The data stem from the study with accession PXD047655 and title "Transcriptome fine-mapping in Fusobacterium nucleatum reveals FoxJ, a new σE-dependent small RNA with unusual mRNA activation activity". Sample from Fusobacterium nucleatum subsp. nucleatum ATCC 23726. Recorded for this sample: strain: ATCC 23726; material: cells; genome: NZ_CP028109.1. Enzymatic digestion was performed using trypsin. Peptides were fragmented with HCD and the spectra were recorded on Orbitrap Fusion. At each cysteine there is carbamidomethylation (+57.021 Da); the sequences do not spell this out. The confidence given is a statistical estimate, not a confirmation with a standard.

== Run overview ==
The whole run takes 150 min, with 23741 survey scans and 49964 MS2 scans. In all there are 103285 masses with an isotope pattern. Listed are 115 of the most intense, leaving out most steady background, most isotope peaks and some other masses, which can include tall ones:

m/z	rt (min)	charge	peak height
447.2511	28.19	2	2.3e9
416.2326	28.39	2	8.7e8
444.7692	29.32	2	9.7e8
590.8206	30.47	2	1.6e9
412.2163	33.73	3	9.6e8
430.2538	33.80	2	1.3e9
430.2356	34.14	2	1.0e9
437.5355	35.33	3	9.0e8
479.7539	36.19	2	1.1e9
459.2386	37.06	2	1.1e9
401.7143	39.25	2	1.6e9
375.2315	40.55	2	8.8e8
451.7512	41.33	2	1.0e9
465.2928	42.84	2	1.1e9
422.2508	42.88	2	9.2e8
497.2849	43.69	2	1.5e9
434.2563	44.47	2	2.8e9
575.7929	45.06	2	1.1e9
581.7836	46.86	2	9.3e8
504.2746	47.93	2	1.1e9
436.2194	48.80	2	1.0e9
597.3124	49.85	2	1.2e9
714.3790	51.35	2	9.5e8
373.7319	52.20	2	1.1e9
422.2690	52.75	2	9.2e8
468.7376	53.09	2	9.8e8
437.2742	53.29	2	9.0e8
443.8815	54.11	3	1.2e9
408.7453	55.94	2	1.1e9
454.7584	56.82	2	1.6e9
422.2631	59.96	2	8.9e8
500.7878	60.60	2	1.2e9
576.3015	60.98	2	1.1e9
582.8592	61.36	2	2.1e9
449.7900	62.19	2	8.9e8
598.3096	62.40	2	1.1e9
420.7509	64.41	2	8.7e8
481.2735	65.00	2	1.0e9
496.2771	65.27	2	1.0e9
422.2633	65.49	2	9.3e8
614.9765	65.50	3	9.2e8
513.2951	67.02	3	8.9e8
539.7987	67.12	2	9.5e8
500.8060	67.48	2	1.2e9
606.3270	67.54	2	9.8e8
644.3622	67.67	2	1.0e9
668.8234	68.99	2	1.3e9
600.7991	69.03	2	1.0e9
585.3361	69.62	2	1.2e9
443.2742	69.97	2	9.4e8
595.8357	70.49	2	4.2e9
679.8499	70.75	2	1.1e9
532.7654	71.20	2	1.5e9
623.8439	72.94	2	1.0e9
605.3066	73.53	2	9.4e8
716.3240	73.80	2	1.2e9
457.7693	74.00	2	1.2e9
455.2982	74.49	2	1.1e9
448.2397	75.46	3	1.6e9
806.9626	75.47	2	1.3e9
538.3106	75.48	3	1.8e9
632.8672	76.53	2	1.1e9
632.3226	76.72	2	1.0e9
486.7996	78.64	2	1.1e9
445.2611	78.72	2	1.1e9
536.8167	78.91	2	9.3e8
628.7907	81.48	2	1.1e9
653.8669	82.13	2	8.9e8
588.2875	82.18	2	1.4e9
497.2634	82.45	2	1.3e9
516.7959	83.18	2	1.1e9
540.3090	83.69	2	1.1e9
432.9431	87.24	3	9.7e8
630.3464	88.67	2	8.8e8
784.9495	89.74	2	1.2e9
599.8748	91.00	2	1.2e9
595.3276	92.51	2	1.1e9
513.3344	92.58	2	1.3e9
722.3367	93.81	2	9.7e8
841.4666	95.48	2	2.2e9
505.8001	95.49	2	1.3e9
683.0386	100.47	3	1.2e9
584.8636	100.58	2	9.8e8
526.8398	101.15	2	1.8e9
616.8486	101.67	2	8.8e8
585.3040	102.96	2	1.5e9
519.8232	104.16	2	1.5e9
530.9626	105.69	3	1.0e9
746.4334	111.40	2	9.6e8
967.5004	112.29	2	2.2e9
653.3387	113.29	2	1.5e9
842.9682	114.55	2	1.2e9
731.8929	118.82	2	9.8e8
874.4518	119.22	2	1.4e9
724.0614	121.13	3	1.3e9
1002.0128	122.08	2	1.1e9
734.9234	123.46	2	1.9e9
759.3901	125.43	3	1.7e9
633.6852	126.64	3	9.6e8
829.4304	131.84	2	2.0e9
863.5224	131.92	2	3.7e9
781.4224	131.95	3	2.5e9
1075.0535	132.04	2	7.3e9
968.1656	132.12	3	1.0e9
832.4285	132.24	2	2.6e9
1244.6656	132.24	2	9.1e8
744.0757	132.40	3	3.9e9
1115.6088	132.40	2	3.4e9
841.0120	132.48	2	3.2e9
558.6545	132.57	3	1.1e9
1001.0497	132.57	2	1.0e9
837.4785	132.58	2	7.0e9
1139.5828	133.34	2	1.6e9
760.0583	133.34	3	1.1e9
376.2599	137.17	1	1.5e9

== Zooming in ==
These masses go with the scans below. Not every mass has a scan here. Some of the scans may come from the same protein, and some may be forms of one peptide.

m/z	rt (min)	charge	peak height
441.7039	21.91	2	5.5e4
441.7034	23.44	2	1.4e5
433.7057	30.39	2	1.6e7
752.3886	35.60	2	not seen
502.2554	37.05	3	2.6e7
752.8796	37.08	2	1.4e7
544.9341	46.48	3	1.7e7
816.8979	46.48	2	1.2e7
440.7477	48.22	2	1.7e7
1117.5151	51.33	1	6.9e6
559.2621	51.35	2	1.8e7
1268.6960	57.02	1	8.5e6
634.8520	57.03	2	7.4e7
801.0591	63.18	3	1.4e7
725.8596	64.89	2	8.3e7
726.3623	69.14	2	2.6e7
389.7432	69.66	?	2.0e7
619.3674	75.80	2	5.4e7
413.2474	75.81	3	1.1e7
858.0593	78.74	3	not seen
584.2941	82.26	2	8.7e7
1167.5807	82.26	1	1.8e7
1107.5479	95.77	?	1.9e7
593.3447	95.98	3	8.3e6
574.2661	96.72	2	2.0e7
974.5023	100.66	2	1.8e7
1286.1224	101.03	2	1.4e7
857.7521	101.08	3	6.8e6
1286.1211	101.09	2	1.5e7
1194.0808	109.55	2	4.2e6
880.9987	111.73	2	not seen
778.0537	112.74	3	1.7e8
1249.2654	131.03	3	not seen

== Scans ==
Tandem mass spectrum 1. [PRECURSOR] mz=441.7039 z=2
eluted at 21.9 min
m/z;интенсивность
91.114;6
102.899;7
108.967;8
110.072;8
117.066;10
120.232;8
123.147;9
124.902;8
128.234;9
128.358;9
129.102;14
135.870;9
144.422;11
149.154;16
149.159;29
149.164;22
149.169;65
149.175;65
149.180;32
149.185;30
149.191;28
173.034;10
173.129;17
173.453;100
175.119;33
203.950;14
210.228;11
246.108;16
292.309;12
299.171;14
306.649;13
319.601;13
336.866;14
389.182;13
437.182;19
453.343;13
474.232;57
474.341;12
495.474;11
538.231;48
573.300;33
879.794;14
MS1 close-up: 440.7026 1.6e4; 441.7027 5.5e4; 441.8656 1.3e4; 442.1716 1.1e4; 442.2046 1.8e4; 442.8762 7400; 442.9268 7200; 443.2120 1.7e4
Peak labels:
474.232  y(4)-CH4SO
538.231  y(4)
573.300  y(5)-CH4SO
175.119  y(1)
437.182  y(3)
246.108  b(3)
389.182  y(7)-H2O²⁺
117.066  a(2)
Possible sequences:
- SGTVTM[+15.9949]DR (95%)

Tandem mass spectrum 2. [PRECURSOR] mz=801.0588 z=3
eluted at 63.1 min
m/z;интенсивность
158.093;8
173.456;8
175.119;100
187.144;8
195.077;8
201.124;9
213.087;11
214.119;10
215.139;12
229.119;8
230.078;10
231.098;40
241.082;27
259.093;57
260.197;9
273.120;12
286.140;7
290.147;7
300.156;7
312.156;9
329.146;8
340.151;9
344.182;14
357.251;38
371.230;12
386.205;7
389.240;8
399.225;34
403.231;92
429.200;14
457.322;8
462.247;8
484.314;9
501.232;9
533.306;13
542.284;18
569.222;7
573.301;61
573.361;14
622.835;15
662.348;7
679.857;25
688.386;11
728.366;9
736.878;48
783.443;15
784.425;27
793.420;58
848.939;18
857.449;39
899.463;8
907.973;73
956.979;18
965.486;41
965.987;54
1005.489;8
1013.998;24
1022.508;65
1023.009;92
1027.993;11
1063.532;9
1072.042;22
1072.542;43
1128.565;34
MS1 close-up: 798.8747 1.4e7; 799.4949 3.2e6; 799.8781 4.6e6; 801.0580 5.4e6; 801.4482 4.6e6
Peak labels:
175.119  y(1)
1023.009  y(18)²⁺ isotope
907.973  y(16)²⁺
1022.508  y(18)²⁺
573.301  y(10)²⁺
793.420  y(14)²⁺
259.093  b(2)
965.987  y(17)²⁺ isotope
736.878  y(13)²⁺
1072.542  y(19)²⁺ isotope
965.486  y(17)²⁺
231.098  a(2)
857.449  y(15)²⁺
1128.565  y(10)-NH3
241.082  b(2)-H2O
679.857  y(12)²⁺
1013.998  y(18)-NH3²⁺
1072.042  y(19)²⁺
848.939  y(15)-NH3²⁺
956.979  y(17)-NH3²⁺
622.835  y(11)²⁺
533.306  y(5)
230.078  internal ND
214.119  internal VN
728.366  y(13)-NH3²⁺
340.151  b(3)-H2O
1063.532  y(19)-NH3²⁺
201.124  internal EV-CO
229.119  internal EV
329.146  internal VND
899.463  y(16)-NH3²⁺
158.093  y(1)-NH3
569.222  b(5)-H2O
662.348  y(6)
Possible sequences:
- EEVNDTQLNNVPTREEIASSR (99%)

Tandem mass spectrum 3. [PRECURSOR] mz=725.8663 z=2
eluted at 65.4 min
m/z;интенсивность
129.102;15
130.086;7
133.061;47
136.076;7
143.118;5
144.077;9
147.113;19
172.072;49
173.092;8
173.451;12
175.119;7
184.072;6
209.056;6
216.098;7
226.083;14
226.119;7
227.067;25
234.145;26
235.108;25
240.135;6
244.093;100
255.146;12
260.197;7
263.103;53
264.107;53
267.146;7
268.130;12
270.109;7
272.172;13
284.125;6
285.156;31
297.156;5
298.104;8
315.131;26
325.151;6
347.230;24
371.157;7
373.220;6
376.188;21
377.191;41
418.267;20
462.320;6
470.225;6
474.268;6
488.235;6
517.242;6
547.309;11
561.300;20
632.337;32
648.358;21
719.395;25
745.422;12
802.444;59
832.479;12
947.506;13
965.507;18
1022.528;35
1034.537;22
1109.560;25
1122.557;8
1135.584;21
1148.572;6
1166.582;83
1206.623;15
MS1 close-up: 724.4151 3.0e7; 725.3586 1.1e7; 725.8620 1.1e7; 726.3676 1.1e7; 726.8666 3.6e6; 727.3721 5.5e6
Peak labels:
1166.582  y(12)
802.444  y(8)
172.072  b(2)
1022.528  y(10)
632.337  y(6)
285.156  b(3)
1109.560  y(11)
561.300  y(5)
965.507  y(9)
272.172  y(2)
745.422  y(7)
255.146  y(2)-NH3
268.130  b(3)-NH3
144.077  a(2)
136.076  Imm-Y
175.119  y(1)
267.146  b(3)-H2O
373.220  y(3)
325.151  b(4)-NH3
1148.572  y(12)-H2O
474.268  y(4)
Possible sequences:
- NGLGSGYGLASTTPR (99%)
Probable second peptide in the scan: DQATSDLATEASLK, charge 2, m/z 725.36; its peaks: y(1) 147.113, b(2) 244.093, y(2) 260.197, b(3) 315.131, y(3) 347.230, y(4) 418.267, y(5) 547.309, y(6) 648.358, y(7) 719.395, y(8) 832.479, y(9) 947.506, y(10) 1034.537, y(11) 1135.584, y(12) 1206.623

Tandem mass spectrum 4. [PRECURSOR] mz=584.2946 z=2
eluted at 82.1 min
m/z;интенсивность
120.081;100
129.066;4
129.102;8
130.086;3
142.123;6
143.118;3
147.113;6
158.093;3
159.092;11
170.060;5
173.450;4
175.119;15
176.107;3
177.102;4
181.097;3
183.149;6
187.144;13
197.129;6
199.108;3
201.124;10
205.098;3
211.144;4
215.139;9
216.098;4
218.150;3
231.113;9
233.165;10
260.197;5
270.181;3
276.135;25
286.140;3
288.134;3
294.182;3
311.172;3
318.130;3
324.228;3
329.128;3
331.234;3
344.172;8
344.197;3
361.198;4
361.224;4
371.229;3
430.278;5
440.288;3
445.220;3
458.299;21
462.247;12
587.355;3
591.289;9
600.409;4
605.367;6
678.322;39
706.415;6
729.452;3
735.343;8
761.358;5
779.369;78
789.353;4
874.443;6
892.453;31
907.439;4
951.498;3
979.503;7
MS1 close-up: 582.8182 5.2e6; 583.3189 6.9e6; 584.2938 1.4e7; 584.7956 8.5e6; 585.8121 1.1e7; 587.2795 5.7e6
Peak labels:
120.081  Imm-F
779.369  y(6)
678.322  y(5)
892.453  y(7)
276.135  b(3)
175.119  y(1)
462.247  y(3)
159.092  Imm-W
591.289  y(4)
344.172  y(2)-NH3
874.443  y(7)-H2O
761.358  y(6)-H2O
177.102  internal GF-CO
361.198  y(2)
129.066  b(2)
288.134  internal TW
205.098  internal GF
445.220  y(3)-NH3
158.093  y(1)-NH3
318.130  internal TSE
Possible sequences:
- AGFLTSETWR (99%)
Probable second peptide in the scan: ITNMTFPTIK, charge 2, m/z 583.32; its peaks: y(1) 147.113, b(2) 215.139, y(2) 260.197, y(4) 458.299, y(5) 605.367, y(6) 706.415, y(8) 951.498

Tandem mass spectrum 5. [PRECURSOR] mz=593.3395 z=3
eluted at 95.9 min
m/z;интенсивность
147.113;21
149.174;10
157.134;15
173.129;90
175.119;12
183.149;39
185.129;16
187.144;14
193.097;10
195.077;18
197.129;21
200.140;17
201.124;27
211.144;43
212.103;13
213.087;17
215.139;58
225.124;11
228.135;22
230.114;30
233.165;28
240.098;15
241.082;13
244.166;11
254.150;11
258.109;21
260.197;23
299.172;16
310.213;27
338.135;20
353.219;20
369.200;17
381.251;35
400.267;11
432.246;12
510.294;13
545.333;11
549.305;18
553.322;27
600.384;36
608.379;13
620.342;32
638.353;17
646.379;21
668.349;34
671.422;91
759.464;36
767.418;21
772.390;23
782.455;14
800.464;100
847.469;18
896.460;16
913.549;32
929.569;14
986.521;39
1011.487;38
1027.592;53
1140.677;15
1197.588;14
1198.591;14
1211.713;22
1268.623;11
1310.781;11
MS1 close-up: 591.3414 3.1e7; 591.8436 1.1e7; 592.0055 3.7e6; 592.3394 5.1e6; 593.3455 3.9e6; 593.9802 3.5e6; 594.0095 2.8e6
Peak labels:
800.464  y(7)
671.422  y(6)
1027.592  y(9)
600.384  y(5)
381.251  internal PLVA
913.549  y(8)
620.342  b(6)-H2O
230.114  a(2)
310.213  internal PLV
1211.713  y(11)
258.109  b(2)
147.113  y(1)
338.135  b(3)-NH3
847.469  b(8)-H2O
549.305  b(5)-H2O
638.353  b(6)
299.172  internal AIN
240.098  b(2)-H2O
1140.677  y(10)
782.455  y(7)-H2O
608.379  internal PLVAIN
241.082  b(2)-NH3
400.267  y(3)
1310.781  y(12)
244.166  y(2)
Possible sequences:
- QEPLVAINIEASIRPK (90%)

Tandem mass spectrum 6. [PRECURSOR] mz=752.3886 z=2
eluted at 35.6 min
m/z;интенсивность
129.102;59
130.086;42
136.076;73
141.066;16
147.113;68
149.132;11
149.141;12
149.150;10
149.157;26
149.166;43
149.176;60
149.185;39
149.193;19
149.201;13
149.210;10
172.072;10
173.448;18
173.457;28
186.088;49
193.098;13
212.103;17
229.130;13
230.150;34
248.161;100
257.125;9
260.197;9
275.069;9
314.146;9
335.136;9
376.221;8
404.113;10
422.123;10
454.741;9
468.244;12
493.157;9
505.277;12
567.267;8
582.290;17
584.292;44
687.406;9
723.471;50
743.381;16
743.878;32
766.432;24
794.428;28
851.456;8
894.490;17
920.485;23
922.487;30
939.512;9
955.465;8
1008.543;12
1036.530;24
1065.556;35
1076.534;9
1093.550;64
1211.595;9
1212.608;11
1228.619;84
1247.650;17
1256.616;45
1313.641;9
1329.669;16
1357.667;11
Peak labels:
248.161  y(2)
1228.619  a(13)
136.076  Imm-Y
147.113  y(1)
1093.550  b(12)
129.102  y(1)-H2O
186.088  b(3)
1256.616  b(13)
584.292  b(7)
130.086  y(1)-NH3
1065.556  a(12)
230.150  y(2)-H2O
743.878  precursor-NH3²⁺
922.487  b(10)
794.428  b(9)
1036.530  b(11)
766.432  a(9)
920.485  y(8)
1247.650  y(11)
582.290  y(5)
894.490  a(10)
743.381  precursor-H2O²⁺
1329.669  a(14)
229.130  a(4)
468.244  y(4)
1357.667  b(14)
172.072  internal GN
314.146  b(5)
257.125  b(4)
1076.534  b(12)-NH3
335.136  internal NGY
567.267  b(7)-NH3
Possible sequences:
- GGAAGNRPLQNGYTK (99%)

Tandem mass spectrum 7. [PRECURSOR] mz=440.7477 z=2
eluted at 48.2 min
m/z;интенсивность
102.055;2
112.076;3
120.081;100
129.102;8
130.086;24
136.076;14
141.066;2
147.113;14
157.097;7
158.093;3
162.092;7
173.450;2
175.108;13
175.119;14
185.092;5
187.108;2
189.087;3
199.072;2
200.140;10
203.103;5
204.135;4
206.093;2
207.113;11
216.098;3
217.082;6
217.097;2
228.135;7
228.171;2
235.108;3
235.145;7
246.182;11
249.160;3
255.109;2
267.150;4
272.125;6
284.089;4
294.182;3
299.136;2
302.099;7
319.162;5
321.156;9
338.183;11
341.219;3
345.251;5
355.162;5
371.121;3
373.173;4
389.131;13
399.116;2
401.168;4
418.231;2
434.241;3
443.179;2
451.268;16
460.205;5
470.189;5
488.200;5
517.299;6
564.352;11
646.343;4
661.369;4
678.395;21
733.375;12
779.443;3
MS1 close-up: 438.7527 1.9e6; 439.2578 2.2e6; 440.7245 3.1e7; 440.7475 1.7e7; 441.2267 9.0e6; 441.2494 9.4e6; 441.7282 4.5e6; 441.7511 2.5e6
Peak labels:
678.395  y(5)
451.268  y(3)
175.119  y(1)
136.076  Imm-Y
175.108  a(2)
338.183  y(2)
564.352  y(4)
321.156  y(2)-NH3
203.103  b(2)
185.092  b(2)-H2O
661.369  y(5)-NH3
158.093  y(1)-NH3
434.241  y(3)-NH3
779.443  y(6)
341.219  internal NII
299.136  b(3)-H2O
Possible sequences:
- TTNIIYR (99%)

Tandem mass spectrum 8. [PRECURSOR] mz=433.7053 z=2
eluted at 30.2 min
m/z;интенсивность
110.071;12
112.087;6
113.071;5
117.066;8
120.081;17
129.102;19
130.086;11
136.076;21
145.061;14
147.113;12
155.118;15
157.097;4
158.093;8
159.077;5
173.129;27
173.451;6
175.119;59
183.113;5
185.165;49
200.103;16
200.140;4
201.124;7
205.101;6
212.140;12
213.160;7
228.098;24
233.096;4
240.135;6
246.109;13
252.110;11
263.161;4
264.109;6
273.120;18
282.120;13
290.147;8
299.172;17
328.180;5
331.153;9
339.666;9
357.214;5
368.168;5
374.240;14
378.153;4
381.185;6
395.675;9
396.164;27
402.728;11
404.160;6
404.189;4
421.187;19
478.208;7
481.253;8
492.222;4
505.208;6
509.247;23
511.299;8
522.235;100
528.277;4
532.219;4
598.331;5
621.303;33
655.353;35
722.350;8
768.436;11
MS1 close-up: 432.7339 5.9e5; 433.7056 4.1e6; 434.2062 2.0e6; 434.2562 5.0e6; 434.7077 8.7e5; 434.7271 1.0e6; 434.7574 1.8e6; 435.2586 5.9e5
Compared with scan 1, this peptide measures about 16.00 Da lighter. The peaks in common include that scan's b(3) and y(1). Moved by the same mass: that scan's y(3) to 421.187, y(4) to 522.235.
Peak labels:
522.235  y(4)
175.119  y(1)
621.303  y(5)
228.098  b(3)-H2O
421.187  y(3)
273.120  y(2)-NH3
145.061  b(2)
246.109  b(3)
290.147  y(2)
117.066  a(2)
158.093  y(1)-NH3
722.350  y(6)
112.087  Imm-R-NH3
381.185  y(7)-H2O²⁺
505.208  y(4)-NH3
404.160  y(3)-NH3
Possible sequences:
- SGTVTMDR (99%)
Probable second peptide in the scan: VLGSHNLK, charge 2, m/z 434.26; its peaks: y(1) 147.113, b(2) 213.160, b(4) 357.214, y(3) 374.240, y(4) 511.299, y(5) 598.331, y(6) 655.353, y(7) 768.436

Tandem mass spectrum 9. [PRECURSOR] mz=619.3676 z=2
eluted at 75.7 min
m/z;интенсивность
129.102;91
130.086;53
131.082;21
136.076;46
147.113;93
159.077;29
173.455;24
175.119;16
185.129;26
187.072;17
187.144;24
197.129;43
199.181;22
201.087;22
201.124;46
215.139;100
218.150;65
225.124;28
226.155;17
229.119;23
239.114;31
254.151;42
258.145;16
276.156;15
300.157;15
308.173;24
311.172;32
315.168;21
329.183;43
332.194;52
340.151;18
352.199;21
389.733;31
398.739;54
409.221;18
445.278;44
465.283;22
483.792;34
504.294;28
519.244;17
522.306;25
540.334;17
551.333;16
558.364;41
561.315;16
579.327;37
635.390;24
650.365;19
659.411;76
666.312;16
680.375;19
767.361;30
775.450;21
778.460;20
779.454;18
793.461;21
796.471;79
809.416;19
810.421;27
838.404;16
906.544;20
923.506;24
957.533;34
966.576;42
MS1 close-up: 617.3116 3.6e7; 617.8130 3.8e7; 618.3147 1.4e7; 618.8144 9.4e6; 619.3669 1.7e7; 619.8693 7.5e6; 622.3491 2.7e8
Peak labels:
215.139  internal TI
147.113  y(1)
129.102  y(1)-H2O
796.471  y(7)
659.411  y(6)
218.150  y(2)
398.739  y(7)²⁺
130.086  y(1)-NH3
332.194  y(3)
201.124  y(2)-NH3
445.278  y(4)
197.129  internal TI-H2O
329.183  b(4)
254.151  b(3)-H2O
966.576  y(9)
558.364  y(5)
579.327  b(6)
483.792  y(9)²⁺
311.172  b(4)-H2O
239.114  internal HT
389.733  y(7)-H2O²⁺
159.077  b(2)
308.173  internal GLH
187.144  internal TI-CO
465.283  internal LHTL
793.461  b(8)
352.199  internal LHT
131.082  a(2)
315.168  y(3)-NH3
775.450  b(8)-H2O
778.460  y(7)-H2O
906.544  b(9)
680.375  b(7)
409.221  internal GLHT
540.334  y(10)²⁺
551.333  a(6)
561.315  b(6)-H2O
Possible sequences:
- GTIGLHTLLNAK (99%)

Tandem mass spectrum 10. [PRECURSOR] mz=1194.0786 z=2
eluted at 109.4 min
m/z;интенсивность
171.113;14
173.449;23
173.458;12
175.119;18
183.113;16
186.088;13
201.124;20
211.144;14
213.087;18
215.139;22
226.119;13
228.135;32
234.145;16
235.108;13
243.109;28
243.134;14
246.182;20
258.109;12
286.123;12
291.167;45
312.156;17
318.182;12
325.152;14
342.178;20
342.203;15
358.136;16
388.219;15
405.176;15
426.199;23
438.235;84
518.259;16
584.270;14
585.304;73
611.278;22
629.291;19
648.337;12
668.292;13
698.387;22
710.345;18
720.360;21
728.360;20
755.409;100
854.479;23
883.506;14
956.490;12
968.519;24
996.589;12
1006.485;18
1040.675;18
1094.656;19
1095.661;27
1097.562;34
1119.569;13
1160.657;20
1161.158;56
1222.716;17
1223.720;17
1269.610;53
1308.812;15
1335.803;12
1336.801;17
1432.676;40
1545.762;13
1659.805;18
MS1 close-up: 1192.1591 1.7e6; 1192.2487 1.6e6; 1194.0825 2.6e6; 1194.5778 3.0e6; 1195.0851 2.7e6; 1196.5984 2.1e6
Peak labels:
755.409  y(7)
438.235  y(4)
585.304  y(5)
1269.610  y(12)
291.167  y(3)
1432.676  y(13)
1097.562  y(10)
228.135  internal QV
243.109  internal GGQ
968.519  y(9)
426.199  b(5)-H2O
854.479  y(8)
611.278  b(7)-H2O
698.387  y(6)
342.178  internal QVN
728.360  b(8)
629.291  b(7)
1659.805  y(15)
710.345  b(8)-H2O
234.145  y(2)
358.136  internal DGGQ
171.113  b(2)
186.088  internal GQ
1545.762  y(14)
318.182  internal GLF
Possible sequences:
- LGTDGGQVNLYGDENVGLFFGSK (99%)

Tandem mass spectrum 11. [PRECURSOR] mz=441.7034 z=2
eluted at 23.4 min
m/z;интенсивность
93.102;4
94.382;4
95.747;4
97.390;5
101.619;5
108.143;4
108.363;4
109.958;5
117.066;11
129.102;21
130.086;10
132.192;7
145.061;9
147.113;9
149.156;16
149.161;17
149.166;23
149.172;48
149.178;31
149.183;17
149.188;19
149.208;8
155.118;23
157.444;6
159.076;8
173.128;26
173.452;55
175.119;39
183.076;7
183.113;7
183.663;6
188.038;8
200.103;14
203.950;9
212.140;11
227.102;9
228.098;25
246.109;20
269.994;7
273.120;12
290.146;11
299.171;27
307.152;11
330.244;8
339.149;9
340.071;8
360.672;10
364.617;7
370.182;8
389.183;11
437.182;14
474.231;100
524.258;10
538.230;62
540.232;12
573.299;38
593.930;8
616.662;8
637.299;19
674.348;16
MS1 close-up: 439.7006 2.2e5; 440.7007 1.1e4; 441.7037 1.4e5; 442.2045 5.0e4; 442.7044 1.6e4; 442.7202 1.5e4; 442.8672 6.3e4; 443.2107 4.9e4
Same precursor as scan 1, but 2 min later. The peaks in common include that scan's b(3), y(1), y(3) and y(4).
Peak labels:
474.231  y(4)-CH4SO
538.230  y(4)
175.119  y(1)
573.299  y(5)-CH4SO
228.098  b(3)-H2O
246.109  b(3)
637.299  y(5)
674.348  y(6)-CH4SO
437.182  y(3)
273.120  y(2)-NH3
389.183  y(7)-H2O²⁺
117.066  a(2)
290.146  y(2)
360.672  y(6)-H2O²⁺
145.061  b(2)
Possible sequences:
- SGTVTM[+15.9949]DR (99%)

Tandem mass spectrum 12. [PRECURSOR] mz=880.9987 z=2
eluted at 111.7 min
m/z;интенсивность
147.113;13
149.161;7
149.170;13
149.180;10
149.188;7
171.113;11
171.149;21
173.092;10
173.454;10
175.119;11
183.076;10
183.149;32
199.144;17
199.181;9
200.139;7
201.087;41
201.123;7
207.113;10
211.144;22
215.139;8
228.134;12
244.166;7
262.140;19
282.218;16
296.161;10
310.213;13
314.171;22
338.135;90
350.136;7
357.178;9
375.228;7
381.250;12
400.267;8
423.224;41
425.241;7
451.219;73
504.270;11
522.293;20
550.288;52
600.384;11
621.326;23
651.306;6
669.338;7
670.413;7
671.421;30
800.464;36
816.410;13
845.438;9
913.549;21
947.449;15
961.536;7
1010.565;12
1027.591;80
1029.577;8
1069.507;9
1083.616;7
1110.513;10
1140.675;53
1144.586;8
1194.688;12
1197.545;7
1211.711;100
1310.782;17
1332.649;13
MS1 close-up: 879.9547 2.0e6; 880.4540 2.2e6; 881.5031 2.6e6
Against scan 5, the neutral mass is about 17.01 Da lighter. Shared peaks include scan 5's y(5), y(6), y(7), y(8), y(9), y(10), y(11) and y(12). Shifted by that mass: that scan's b(6) to 621.326.
Peak labels:
1211.711  y(11)
338.135  b(3)
1027.591  y(9)
451.219  b(4)
1140.675  y(10)
550.288  b(5)
423.224  a(4)
201.087  internal EA
800.464  y(7)
183.149  internal PL-CO
671.421  y(6)
621.326  b(6)
314.171  internal IEA
211.144  internal PL
913.549  y(8)
522.293  a(5)
1310.782  y(12)
147.113  y(1)
310.213  internal PLV
381.250  internal PLVA
1010.565  y(9)-NH3
1194.688  y(11)-NH3
228.134  internal IN
600.384  y(5)
171.113  internal VA
173.092  internal EA-CO
183.076  internal EA-H2O
296.161  internal IEA-H2O
357.178  internal NIE
1144.586  b(11)-NH3
400.267  y(3)
244.166  y(2)
201.123  internal SI
961.536  b(9)
200.139  internal IN-CO
Possible sequences:
- [-17.0265]-QEPLVAINIEASIRPK (99%)

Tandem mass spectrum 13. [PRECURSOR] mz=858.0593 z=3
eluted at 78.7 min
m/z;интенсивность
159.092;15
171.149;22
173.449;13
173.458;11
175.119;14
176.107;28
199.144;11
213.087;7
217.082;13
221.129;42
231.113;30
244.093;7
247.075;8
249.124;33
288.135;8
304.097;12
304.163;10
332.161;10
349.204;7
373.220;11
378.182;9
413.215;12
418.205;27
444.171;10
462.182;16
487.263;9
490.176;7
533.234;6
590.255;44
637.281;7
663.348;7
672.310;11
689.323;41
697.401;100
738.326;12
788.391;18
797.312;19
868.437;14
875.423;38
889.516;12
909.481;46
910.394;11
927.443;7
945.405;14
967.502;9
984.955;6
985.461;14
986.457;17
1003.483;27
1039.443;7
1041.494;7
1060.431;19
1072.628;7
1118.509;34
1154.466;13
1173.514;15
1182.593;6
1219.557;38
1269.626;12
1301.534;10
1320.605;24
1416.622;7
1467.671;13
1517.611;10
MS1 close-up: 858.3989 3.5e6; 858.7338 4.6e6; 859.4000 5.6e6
Peak labels:
697.401  y(6)
909.481  y(8)
462.182  a(4)
159.092  Imm-W
985.461  y(20)²⁺ isotope
175.119  y(1)
304.097  b(3)
373.220  y(3)
487.263  y(4)
247.075  b(2)
349.204  y(6)²⁺
490.176  b(4)
1041.494  y(21)²⁺
927.443  y(19)²⁺
244.093  internal EGG
984.955  y(20)²⁺
Possible sequences:
- MDGWIDSGRGAEGGSADPDPLNPTR with an M+1 precursor (90%)

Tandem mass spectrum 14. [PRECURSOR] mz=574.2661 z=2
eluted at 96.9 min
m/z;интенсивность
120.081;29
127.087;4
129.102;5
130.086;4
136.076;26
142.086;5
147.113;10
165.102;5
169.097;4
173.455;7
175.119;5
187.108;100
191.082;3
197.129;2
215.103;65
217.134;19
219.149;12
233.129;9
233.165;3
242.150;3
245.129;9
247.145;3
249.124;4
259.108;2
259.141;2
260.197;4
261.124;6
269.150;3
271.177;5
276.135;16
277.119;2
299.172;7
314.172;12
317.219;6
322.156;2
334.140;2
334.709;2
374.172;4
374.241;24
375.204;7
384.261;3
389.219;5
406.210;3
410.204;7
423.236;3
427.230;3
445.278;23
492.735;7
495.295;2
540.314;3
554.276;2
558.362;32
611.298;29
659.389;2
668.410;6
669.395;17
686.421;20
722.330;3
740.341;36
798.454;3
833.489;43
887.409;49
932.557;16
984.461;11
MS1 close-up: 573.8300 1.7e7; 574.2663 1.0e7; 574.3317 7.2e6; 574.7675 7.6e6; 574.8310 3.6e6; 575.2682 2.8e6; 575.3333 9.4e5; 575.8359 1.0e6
Peak labels:
887.409  y(7)
740.341  y(6)
120.081  Imm-F
611.298  y(5)
136.076  Imm-Y
984.461  y(8)
233.129  a(2)
492.735  y(8)²⁺
261.124  b(2)
175.119  y(1)
374.172  internal PFE
722.330  y(6)-H2O
406.210  y(3)-NH3
423.236  y(3)
259.141  y(2)-NH3
334.140  internal FEG
554.276  y(4)
Possible sequences:
- YPFEGMFTR (99%)

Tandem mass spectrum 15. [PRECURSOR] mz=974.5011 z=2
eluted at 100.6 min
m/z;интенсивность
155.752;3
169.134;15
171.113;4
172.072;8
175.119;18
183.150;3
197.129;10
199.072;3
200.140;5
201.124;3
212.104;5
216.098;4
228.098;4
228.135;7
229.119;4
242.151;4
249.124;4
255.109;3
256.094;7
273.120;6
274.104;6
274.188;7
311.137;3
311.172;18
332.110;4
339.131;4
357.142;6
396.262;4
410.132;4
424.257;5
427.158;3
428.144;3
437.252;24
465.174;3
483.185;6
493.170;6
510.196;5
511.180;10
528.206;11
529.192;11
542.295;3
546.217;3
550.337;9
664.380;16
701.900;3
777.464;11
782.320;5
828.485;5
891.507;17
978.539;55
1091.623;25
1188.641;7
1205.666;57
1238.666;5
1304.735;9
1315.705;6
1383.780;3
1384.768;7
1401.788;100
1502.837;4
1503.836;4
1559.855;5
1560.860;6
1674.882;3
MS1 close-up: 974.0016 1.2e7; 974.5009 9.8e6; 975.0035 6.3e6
Peak labels:
1401.788  y(12)
1205.666  y(10)
978.539  y(8)
1091.623  y(9)
437.252  y(3)
311.172  internal PVN
175.119  y(1)
891.507  y(7)
664.380  y(5)
169.134  internal PV-CO
528.206  b(6)-H2O
777.464  y(6)
529.192  b(6)-NH3
197.129  internal PV
1304.735  y(11)
550.337  y(4)
172.072  b(2)
1384.768  y(12)-NH3
274.188  y(2)
1188.641  y(10)-NH3
256.094  b(3)-NH3
228.135  internal NL
273.120  b(3)
274.104  internal TN[+0.9840]G
1560.860  y(14) isotope
424.257  internal PVNL
200.140  internal NL-CO
1559.855  y(14)
216.098  internal NT
1503.836  y(13) isotope
1502.837  y(13)
201.124  internal LS
546.217  b(6)
428.144  b(5)-NH3
255.109  b(3)-H2O
427.158  b(5)-H2O
1674.882  y(15)
1383.780  y(12)-H2O
Possible sequences:
- GNTN[+0.9840]GTPVNLSNLNIYVR with an M+1 precursor (90%)

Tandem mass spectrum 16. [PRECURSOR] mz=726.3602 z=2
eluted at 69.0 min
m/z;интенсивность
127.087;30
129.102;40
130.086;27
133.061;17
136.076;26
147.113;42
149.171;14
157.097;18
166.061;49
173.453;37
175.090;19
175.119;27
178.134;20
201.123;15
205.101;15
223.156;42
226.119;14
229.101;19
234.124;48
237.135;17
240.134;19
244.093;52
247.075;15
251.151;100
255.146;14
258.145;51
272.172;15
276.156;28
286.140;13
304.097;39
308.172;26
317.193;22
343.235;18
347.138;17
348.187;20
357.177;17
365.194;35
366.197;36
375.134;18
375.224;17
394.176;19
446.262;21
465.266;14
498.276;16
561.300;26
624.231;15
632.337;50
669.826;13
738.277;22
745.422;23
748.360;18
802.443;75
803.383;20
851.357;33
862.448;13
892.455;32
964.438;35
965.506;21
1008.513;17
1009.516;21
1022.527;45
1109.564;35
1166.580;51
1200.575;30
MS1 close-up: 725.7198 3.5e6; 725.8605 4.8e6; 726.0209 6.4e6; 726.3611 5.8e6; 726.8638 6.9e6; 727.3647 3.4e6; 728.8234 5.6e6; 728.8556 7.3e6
Against scan 3, this peptide measures about 0.99 Da heavier. The peaks in common include scan 3's y(5), y(6), y(7), y(8), y(9), y(10), y(11) and y(12). Shifted by that mass: that scan's b(3) to 286.140.
Peak labels:
802.443  y(8)
1166.580  y(12)
258.145  a(3)
632.337  y(6)
1022.527  y(10)
1109.564  y(11)
175.119  y(1)
136.076  Imm-Y
561.300  y(5)
745.422  y(7)
965.506  y(9)
272.172  y(2)
255.146  y(2)-NH3
286.140  b(3)
Possible sequences:
- N[+0.9840]GLGSGYGLASTTPR (95%)

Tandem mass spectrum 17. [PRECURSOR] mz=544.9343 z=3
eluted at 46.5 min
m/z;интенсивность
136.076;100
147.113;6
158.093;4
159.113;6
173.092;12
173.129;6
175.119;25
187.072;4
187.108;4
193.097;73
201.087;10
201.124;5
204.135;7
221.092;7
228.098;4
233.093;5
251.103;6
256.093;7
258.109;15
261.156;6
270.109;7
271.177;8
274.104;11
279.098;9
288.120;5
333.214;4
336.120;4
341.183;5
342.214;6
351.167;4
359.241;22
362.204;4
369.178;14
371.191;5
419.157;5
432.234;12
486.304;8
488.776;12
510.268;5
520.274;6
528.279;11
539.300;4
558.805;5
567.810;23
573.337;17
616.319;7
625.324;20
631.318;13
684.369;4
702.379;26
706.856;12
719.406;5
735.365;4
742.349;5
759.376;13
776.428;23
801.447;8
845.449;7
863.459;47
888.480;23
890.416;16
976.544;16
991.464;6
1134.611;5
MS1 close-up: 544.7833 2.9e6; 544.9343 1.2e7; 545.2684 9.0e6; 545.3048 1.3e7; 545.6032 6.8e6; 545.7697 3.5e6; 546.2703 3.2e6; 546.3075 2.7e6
Peak labels:
136.076  Imm-Y
193.097  a(2)
863.459  y(10)
702.379  y(8)-NH3
567.810  y(13)²⁺
776.428  y(9)
625.324  y(14)²⁺
976.544  y(11)
488.776  y(11)²⁺
173.092  y(4)-NH3²⁺
432.234  y(10)²⁺
706.856  y(15)²⁺
274.104  internal DGT
279.098  internal YD
221.092  b(2)
845.449  y(10)-H2O
256.093  internal DGT-H2O
204.135  y(2)
616.319  y(14)-H2O²⁺
173.129  internal LS-CO
520.274  y(6)
147.113  y(1)
251.103  internal YD-CO
261.156  y(3)
719.406  y(8)
558.805  y(13)-H2O²⁺
201.124  internal LS
1134.611  y(13)
336.120  internal YDG
539.300  y(12)²⁺
187.108  y(2)-NH3
362.204  y(4)
Possible sequences:
- GYYDGTLSGGK[+14.0157]GTTGGK (85%)

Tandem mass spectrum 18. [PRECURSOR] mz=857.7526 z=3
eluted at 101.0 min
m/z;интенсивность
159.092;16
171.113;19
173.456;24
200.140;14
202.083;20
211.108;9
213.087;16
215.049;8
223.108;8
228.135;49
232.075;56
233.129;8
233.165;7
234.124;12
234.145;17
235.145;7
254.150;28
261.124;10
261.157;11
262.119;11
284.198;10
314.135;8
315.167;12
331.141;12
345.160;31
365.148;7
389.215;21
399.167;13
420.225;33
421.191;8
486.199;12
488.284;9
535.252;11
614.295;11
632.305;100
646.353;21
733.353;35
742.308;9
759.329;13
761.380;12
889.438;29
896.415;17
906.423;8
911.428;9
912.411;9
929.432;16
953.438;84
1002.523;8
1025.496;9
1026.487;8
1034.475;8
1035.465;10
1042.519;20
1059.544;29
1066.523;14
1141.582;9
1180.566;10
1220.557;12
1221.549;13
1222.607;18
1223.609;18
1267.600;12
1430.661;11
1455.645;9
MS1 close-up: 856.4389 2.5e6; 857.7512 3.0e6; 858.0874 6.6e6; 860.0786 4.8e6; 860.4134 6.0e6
Peak labels:
632.305  y(5)
953.438  y(8)
228.135  internal IN
733.353  y(6)
420.225  y(3)
1042.519  b(11)
202.083  internal NS
171.113  b(2)
234.145  y(2)
896.415  y(7)
213.087  internal PD
159.092  Imm-W
929.432  b(10)
200.140  internal IN-CO
1066.523  y(9)
399.167  internal PDW
315.167  internal INS
1267.600  y(11)
486.199  internal PDWS
1430.661  y(12)
614.295  y(5)-H2O
535.252  y(4)
284.198  b(3)
1180.566  y(10)
1025.496  b(11)-NH3
912.411  b(10)-NH3
911.428  b(10)-H2O
1141.582  b(12)
314.135  internal TPD
365.148  internal YSN
Possible sequences:
- GIINSDGASNIVYSNIGYTPDWSK (99%)

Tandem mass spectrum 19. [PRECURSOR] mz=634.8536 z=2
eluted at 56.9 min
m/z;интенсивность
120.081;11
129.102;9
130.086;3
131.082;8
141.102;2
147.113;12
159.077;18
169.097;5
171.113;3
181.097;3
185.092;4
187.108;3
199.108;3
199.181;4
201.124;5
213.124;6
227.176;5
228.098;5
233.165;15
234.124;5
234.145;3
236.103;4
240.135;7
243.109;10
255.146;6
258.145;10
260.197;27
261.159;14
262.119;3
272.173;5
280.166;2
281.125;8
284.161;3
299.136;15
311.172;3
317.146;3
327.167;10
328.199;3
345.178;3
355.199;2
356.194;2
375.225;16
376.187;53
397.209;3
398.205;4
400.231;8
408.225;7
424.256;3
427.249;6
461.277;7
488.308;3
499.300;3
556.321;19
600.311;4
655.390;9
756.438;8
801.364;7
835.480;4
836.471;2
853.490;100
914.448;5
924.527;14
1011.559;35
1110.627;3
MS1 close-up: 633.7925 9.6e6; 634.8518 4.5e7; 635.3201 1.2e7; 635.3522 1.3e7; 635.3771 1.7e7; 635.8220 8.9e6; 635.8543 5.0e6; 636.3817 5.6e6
Peak labels:
853.490  y(9)
1011.559  y(11)
556.321  y(6)
159.077  b(2)
924.527  y(10)
258.145  b(3)
327.167  b(4)-H2O
655.390  y(7)
131.082  a(2)
756.438  y(8)
400.231  y(4)
240.135  b(3)-H2O
427.249  y(9)²⁺
255.146  y(2)-NH3
201.124  internal TV
272.173  y(2)
169.097  internal AP
398.205  b(5)-H2O
835.480  y(9)-H2O
187.108  internal VS
199.108  internal PT
171.113  internal AV
499.300  y(5)
328.199  y(7)²⁺
345.178  b(4)
181.097  internal PT-H2O
1110.627  y(12)
836.471  y(9)-NH3
141.102  internal AP-CO
355.199  internal VSAP
Possible sequences:
- SAVSAPTVGVGAPR (99%)

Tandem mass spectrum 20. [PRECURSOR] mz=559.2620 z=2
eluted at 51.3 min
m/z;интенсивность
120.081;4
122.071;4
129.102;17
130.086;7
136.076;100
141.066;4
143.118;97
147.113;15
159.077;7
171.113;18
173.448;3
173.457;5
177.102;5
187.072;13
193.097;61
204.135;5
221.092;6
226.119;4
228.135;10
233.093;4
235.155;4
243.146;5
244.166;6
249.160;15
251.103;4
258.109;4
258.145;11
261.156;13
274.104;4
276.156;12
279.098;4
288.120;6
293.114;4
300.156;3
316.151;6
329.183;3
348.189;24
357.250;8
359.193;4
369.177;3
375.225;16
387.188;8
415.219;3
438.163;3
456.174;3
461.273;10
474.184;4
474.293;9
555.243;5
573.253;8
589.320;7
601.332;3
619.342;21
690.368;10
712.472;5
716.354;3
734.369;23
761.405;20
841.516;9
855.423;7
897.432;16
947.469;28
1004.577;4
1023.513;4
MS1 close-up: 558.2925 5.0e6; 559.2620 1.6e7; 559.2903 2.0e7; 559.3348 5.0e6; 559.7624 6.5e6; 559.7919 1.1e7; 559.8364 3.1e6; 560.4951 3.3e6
Relative to scan 17, the neutral mass is about 515.27 Da lighter. Shared peaks include scan 17's b(2), y(1), y(2) and y(3). Shifted by that mass: that scan's y(10) to 348.189 (y(4) here), y(11) to 461.273 (y(5) here), y(13) to 619.342 (y(7) here).
Peak labels:
136.076  Imm-Y
193.097  a(2)
348.189  y(4)
734.369  y(8)
619.342  y(7)
129.102  y(1)-H2O
897.432  y(9)
147.113  y(1)
261.156  y(3)
258.145  internal LSG
461.273  y(5)
387.188  internal DGTL
130.086  y(1)-NH3
159.077  internal GT
221.092  b(2)
243.146  y(3)-H2O
204.135  y(2)
279.098  internal YD
359.193  internal GTLS
141.066  internal GT-H2O
251.103  internal YD-CO
274.104  internal DGT
601.332  y(7)-H2O
716.354  y(8)-H2O
Possible sequences:
- GYYDGTLSGGK (99%)
Probable second peptide in the scan: GIGEATDVVEK, charge 2, m/z 559.29; its peaks: b(2) 171.113, b(3) 228.135, y(2) 276.156, y(3) 375.225, y(4) 474.293, y(5) 589.320, y(6) 690.368, y(7) 761.405, y(9) 947.469

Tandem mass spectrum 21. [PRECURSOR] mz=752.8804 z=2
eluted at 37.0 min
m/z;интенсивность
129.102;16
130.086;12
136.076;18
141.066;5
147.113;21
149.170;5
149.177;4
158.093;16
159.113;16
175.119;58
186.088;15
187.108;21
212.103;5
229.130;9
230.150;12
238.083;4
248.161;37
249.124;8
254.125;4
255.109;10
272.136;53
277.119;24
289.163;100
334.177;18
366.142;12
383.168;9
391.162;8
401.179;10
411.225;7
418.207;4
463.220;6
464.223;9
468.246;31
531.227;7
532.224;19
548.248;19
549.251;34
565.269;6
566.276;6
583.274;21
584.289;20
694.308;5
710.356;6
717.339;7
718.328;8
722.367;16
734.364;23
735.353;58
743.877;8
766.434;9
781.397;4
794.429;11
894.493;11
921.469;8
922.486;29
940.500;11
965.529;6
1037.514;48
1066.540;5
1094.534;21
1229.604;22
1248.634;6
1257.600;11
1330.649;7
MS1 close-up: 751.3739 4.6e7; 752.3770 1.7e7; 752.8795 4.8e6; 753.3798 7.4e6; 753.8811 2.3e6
Relative to scan 6, this peptide measures about 0.98 Da heavier. Shared peaks include scan 6's b(3), b(7), b(9), b(10), y(1), y(2) and y(4). Moved by the same mass: scan 6's b(11) to 1037.514, b(12) to 1094.534, b(13) to 1257.600, y(5) to 583.274, y(8) to 921.469.
Peak labels:
1037.514  b(11)
248.161  y(2)
468.246  y(4)
922.486  b(10)
1229.604  a(13)
147.113  y(1)
1094.534  b(12)
583.274  y(5)
584.289  b(7)
136.076  Imm-Y
129.102  y(1)-H2O
158.093  a(3)
186.088  b(3)
130.086  y(1)-NH3
230.150  y(2)-H2O
794.429  b(9)
1257.600  b(13)
894.493  a(10)
766.434  a(9)
921.469  y(8)
743.877  precursor-H2O²⁺
411.225  y(3)
566.276  b(7)-H2O
1248.634  y(11)
565.269  y(5)-H2O
1066.540  a(12)
694.308  y(6)-NH3
Possible sequences:
- GGAAGNRPLQN[+0.9840]GYTK (99%)

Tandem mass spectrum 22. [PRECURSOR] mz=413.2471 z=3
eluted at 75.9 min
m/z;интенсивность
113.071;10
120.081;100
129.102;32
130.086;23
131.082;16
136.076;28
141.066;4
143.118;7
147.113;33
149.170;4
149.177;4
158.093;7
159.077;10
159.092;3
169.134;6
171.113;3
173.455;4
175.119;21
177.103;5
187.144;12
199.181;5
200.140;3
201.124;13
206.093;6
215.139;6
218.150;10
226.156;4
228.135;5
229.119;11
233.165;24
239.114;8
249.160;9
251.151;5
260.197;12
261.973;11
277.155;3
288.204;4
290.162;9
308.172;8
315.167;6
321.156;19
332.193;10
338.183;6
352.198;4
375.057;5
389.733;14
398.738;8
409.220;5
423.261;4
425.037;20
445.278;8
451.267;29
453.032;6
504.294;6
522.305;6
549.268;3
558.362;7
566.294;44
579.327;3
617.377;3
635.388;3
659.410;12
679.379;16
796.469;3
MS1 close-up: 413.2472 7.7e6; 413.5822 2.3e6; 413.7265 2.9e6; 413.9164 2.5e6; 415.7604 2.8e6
The same neutral mass as scan 9, at another charge and at about the same time. Recurring here: that scan's y(1), y(2), y(3), y(4), y(5), y(6), y(7) and y(7)²⁺.
Peak labels:
147.113  y(1)
129.102  y(1)-H2O
130.086  y(1)-NH3
131.082  a(2)
389.733  y(7)-H2O²⁺
201.124  y(2)-NH3
659.410  y(6)
218.150  y(2)
159.077  b(2)
332.193  y(3)
308.172  internal GLH
445.278  y(4)
398.738  y(7)²⁺
558.362  y(5)
315.167  y(3)-NH3
409.220  internal GLHT
141.066  b(2)-H2O
352.198  internal LHT
796.469  y(7)
200.140  y(2)-H2O
579.327  b(6)
Possible sequences:
- GTIGLHTLLNAK (99%)

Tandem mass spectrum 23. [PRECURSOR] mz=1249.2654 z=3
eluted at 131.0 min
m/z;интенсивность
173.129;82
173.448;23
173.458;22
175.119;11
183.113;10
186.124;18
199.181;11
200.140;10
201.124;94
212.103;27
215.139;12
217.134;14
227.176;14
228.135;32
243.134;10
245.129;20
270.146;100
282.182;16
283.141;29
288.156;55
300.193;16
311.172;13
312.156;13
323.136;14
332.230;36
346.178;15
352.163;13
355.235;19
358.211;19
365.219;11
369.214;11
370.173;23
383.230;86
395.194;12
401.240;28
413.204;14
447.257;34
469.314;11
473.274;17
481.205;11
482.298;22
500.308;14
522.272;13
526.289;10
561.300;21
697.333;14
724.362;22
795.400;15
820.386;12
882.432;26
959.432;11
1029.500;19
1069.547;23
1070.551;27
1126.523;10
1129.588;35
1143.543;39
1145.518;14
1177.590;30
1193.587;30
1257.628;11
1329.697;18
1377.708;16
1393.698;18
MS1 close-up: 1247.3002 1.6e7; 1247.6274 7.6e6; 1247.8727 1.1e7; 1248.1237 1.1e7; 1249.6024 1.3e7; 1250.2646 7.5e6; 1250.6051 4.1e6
Peak labels:
270.146  b(3)-H2O
201.124  b(2)
383.230  b(4)-H2O
173.129  a(2)
288.156  b(3)
1143.543  y(10)
332.230  y(3)
447.257  y(4)
228.135  internal VQ
283.141  internal PNA
401.240  b(4)
212.103  internal PN
882.432  y(8)
370.173  internal PNAS
724.362  y(6)
482.298  b(5)-H2O
561.300  y(5)
245.129  internal PF
1029.500  y(9)
186.124  internal GK
282.182  internal VSI-H2O
300.193  internal VSI
795.400  y(7)
346.178  internal PFT
500.308  b(5)
697.333  internal PFTGFF
217.134  internal PF-CO
352.163  internal GFF
481.205  internal FFDA
183.113  b(2)-H2O
1126.523  y(10)-NH3
200.140  internal VQ-CO
Possible sequences:
- TVSIVQPNASPFTGFFFDADYNAINFSAYNN[+0.9840]GKK (85%)

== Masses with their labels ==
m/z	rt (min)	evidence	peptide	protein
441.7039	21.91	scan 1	SGTVTM[+15.9949]DR	Autotransporter domain-containing protein (D5RDX9)
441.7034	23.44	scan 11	SGTVTM[+15.9949]DR	Autotransporter domain-containing protein (D5RDX9)
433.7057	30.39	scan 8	SGTVTMDR	Autotransporter domain-containing protein (D5RDX9)
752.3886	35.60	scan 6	GGAAGNRPLQNGYTK	Autotransporter domain-containing protein (D5RDX9)
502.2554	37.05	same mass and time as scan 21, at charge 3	GGAAGNRPLQN[+0.9840]GYTK	Autotransporter domain-containing protein (D5RDX9)
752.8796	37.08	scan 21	GGAAGNRPLQN[+0.9840]GYTK	Autotransporter domain-containing protein (D5RDX9)
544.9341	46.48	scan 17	GYYDGTLSGGK[+14.0157]GTTGGK	Autotransporter domain-containing protein (D5RDX9)
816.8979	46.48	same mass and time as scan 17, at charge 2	GYYDGTLSGGK[+14.0157]GTTGGK	Autotransporter domain-containing protein (D5RDX9)
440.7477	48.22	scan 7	TTNIIYR	Autotransporter domain-containing protein (D5RDX9)
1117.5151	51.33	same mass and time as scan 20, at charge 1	GYYDGTLSGGK	Autotransporter domain-containing protein (D5RDX9)
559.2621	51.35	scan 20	GYYDGTLSGGK	Autotransporter domain-containing protein (D5RDX9)
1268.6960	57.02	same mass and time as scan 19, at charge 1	SAVSAPTVGVGAPR	Autotransporter domain-containing protein (D5RDX9)
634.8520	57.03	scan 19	SAVSAPTVGVGAPR	Autotransporter domain-containing protein (D5RDX9)
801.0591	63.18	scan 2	EEVNDTQLNNVPTREEIASSR	Autotransporter domain-containing protein (D5RDX9)
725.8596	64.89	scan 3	NGLGSGYGLASTTPR	Autotransporter domain-containing protein (D5RDX9)
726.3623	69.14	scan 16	N[+0.9840]GLGSGYGLASTTPR	Autotransporter domain-containing protein (D5RDX9)
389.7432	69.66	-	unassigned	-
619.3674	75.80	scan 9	GTIGLHTLLNAK	Autotransporter domain-containing protein (D5RDX9)
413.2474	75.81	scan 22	GTIGLHTLLNAK	Autotransporter domain-containing protein (D5RDX9)
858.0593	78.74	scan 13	MDGWIDSGRGAEGGSADPDPLNPTR with an M+1 precursor	Autotransporter domain-containing protein (D5RDX9)
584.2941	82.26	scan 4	AGFLTSETWR	Autotransporter domain-containing protein (D5RDX9)
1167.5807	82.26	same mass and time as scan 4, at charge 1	AGFLTSETWR	Autotransporter domain-containing protein (D5RDX9)
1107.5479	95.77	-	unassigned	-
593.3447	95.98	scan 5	QEPLVAINIEASIRPK	Autotransporter domain-containing protein (D5RDX9)
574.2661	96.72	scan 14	YPFEGMFTR	Autotransporter domain-containing protein (D5RDX9)
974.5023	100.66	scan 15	GNTN[+0.9840]GTPVNLSNLNIYVR with an M+1 precursor	Autotransporter domain-containing protein (D5RDX9)
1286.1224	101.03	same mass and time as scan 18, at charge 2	GIINSDGASNIVYSNIGYTPDWSK	Autotransporter domain-containing protein (D5RDX9)
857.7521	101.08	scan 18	GIINSDGASNIVYSNIGYTPDWSK	Autotransporter domain-containing protein (D5RDX9)
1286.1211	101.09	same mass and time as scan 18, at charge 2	GIINSDGASNIVYSNIGYTPDWSK	Autotransporter domain-containing protein (D5RDX9)
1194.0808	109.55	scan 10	LGTDGGQVNLYGDENVGLFFGSK	Autotransporter domain-containing protein (D5RDX9)
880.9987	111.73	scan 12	[-17.0265]-QEPLVAINIEASIRPK	Autotransporter domain-containing protein (D5RDX9)
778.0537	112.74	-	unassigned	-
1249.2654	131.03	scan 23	TVSIVQPNASPFTGFFFDADYNAINFSAYNN[+0.9840]GKK	Autotransporter domain-containing protein (D5RDX9)

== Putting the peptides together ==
- Scans 1, 2, 3, 4, 5, 6, 7, 8, 9, 10, 11, 12, 13, 14, 15, 16, 17, 18, 19, 20, 21, 22 and 23: 17 peptides of Autotransporter domain-containing protein (HMPREF0397_1414, D5RDX9). These scans cover residues 42-62, 137-145, 179-209, 214-227, 252-285, 350-356, 358-429, 441-458, 530-553, 560-574 and 583-605 of its 2072 residues.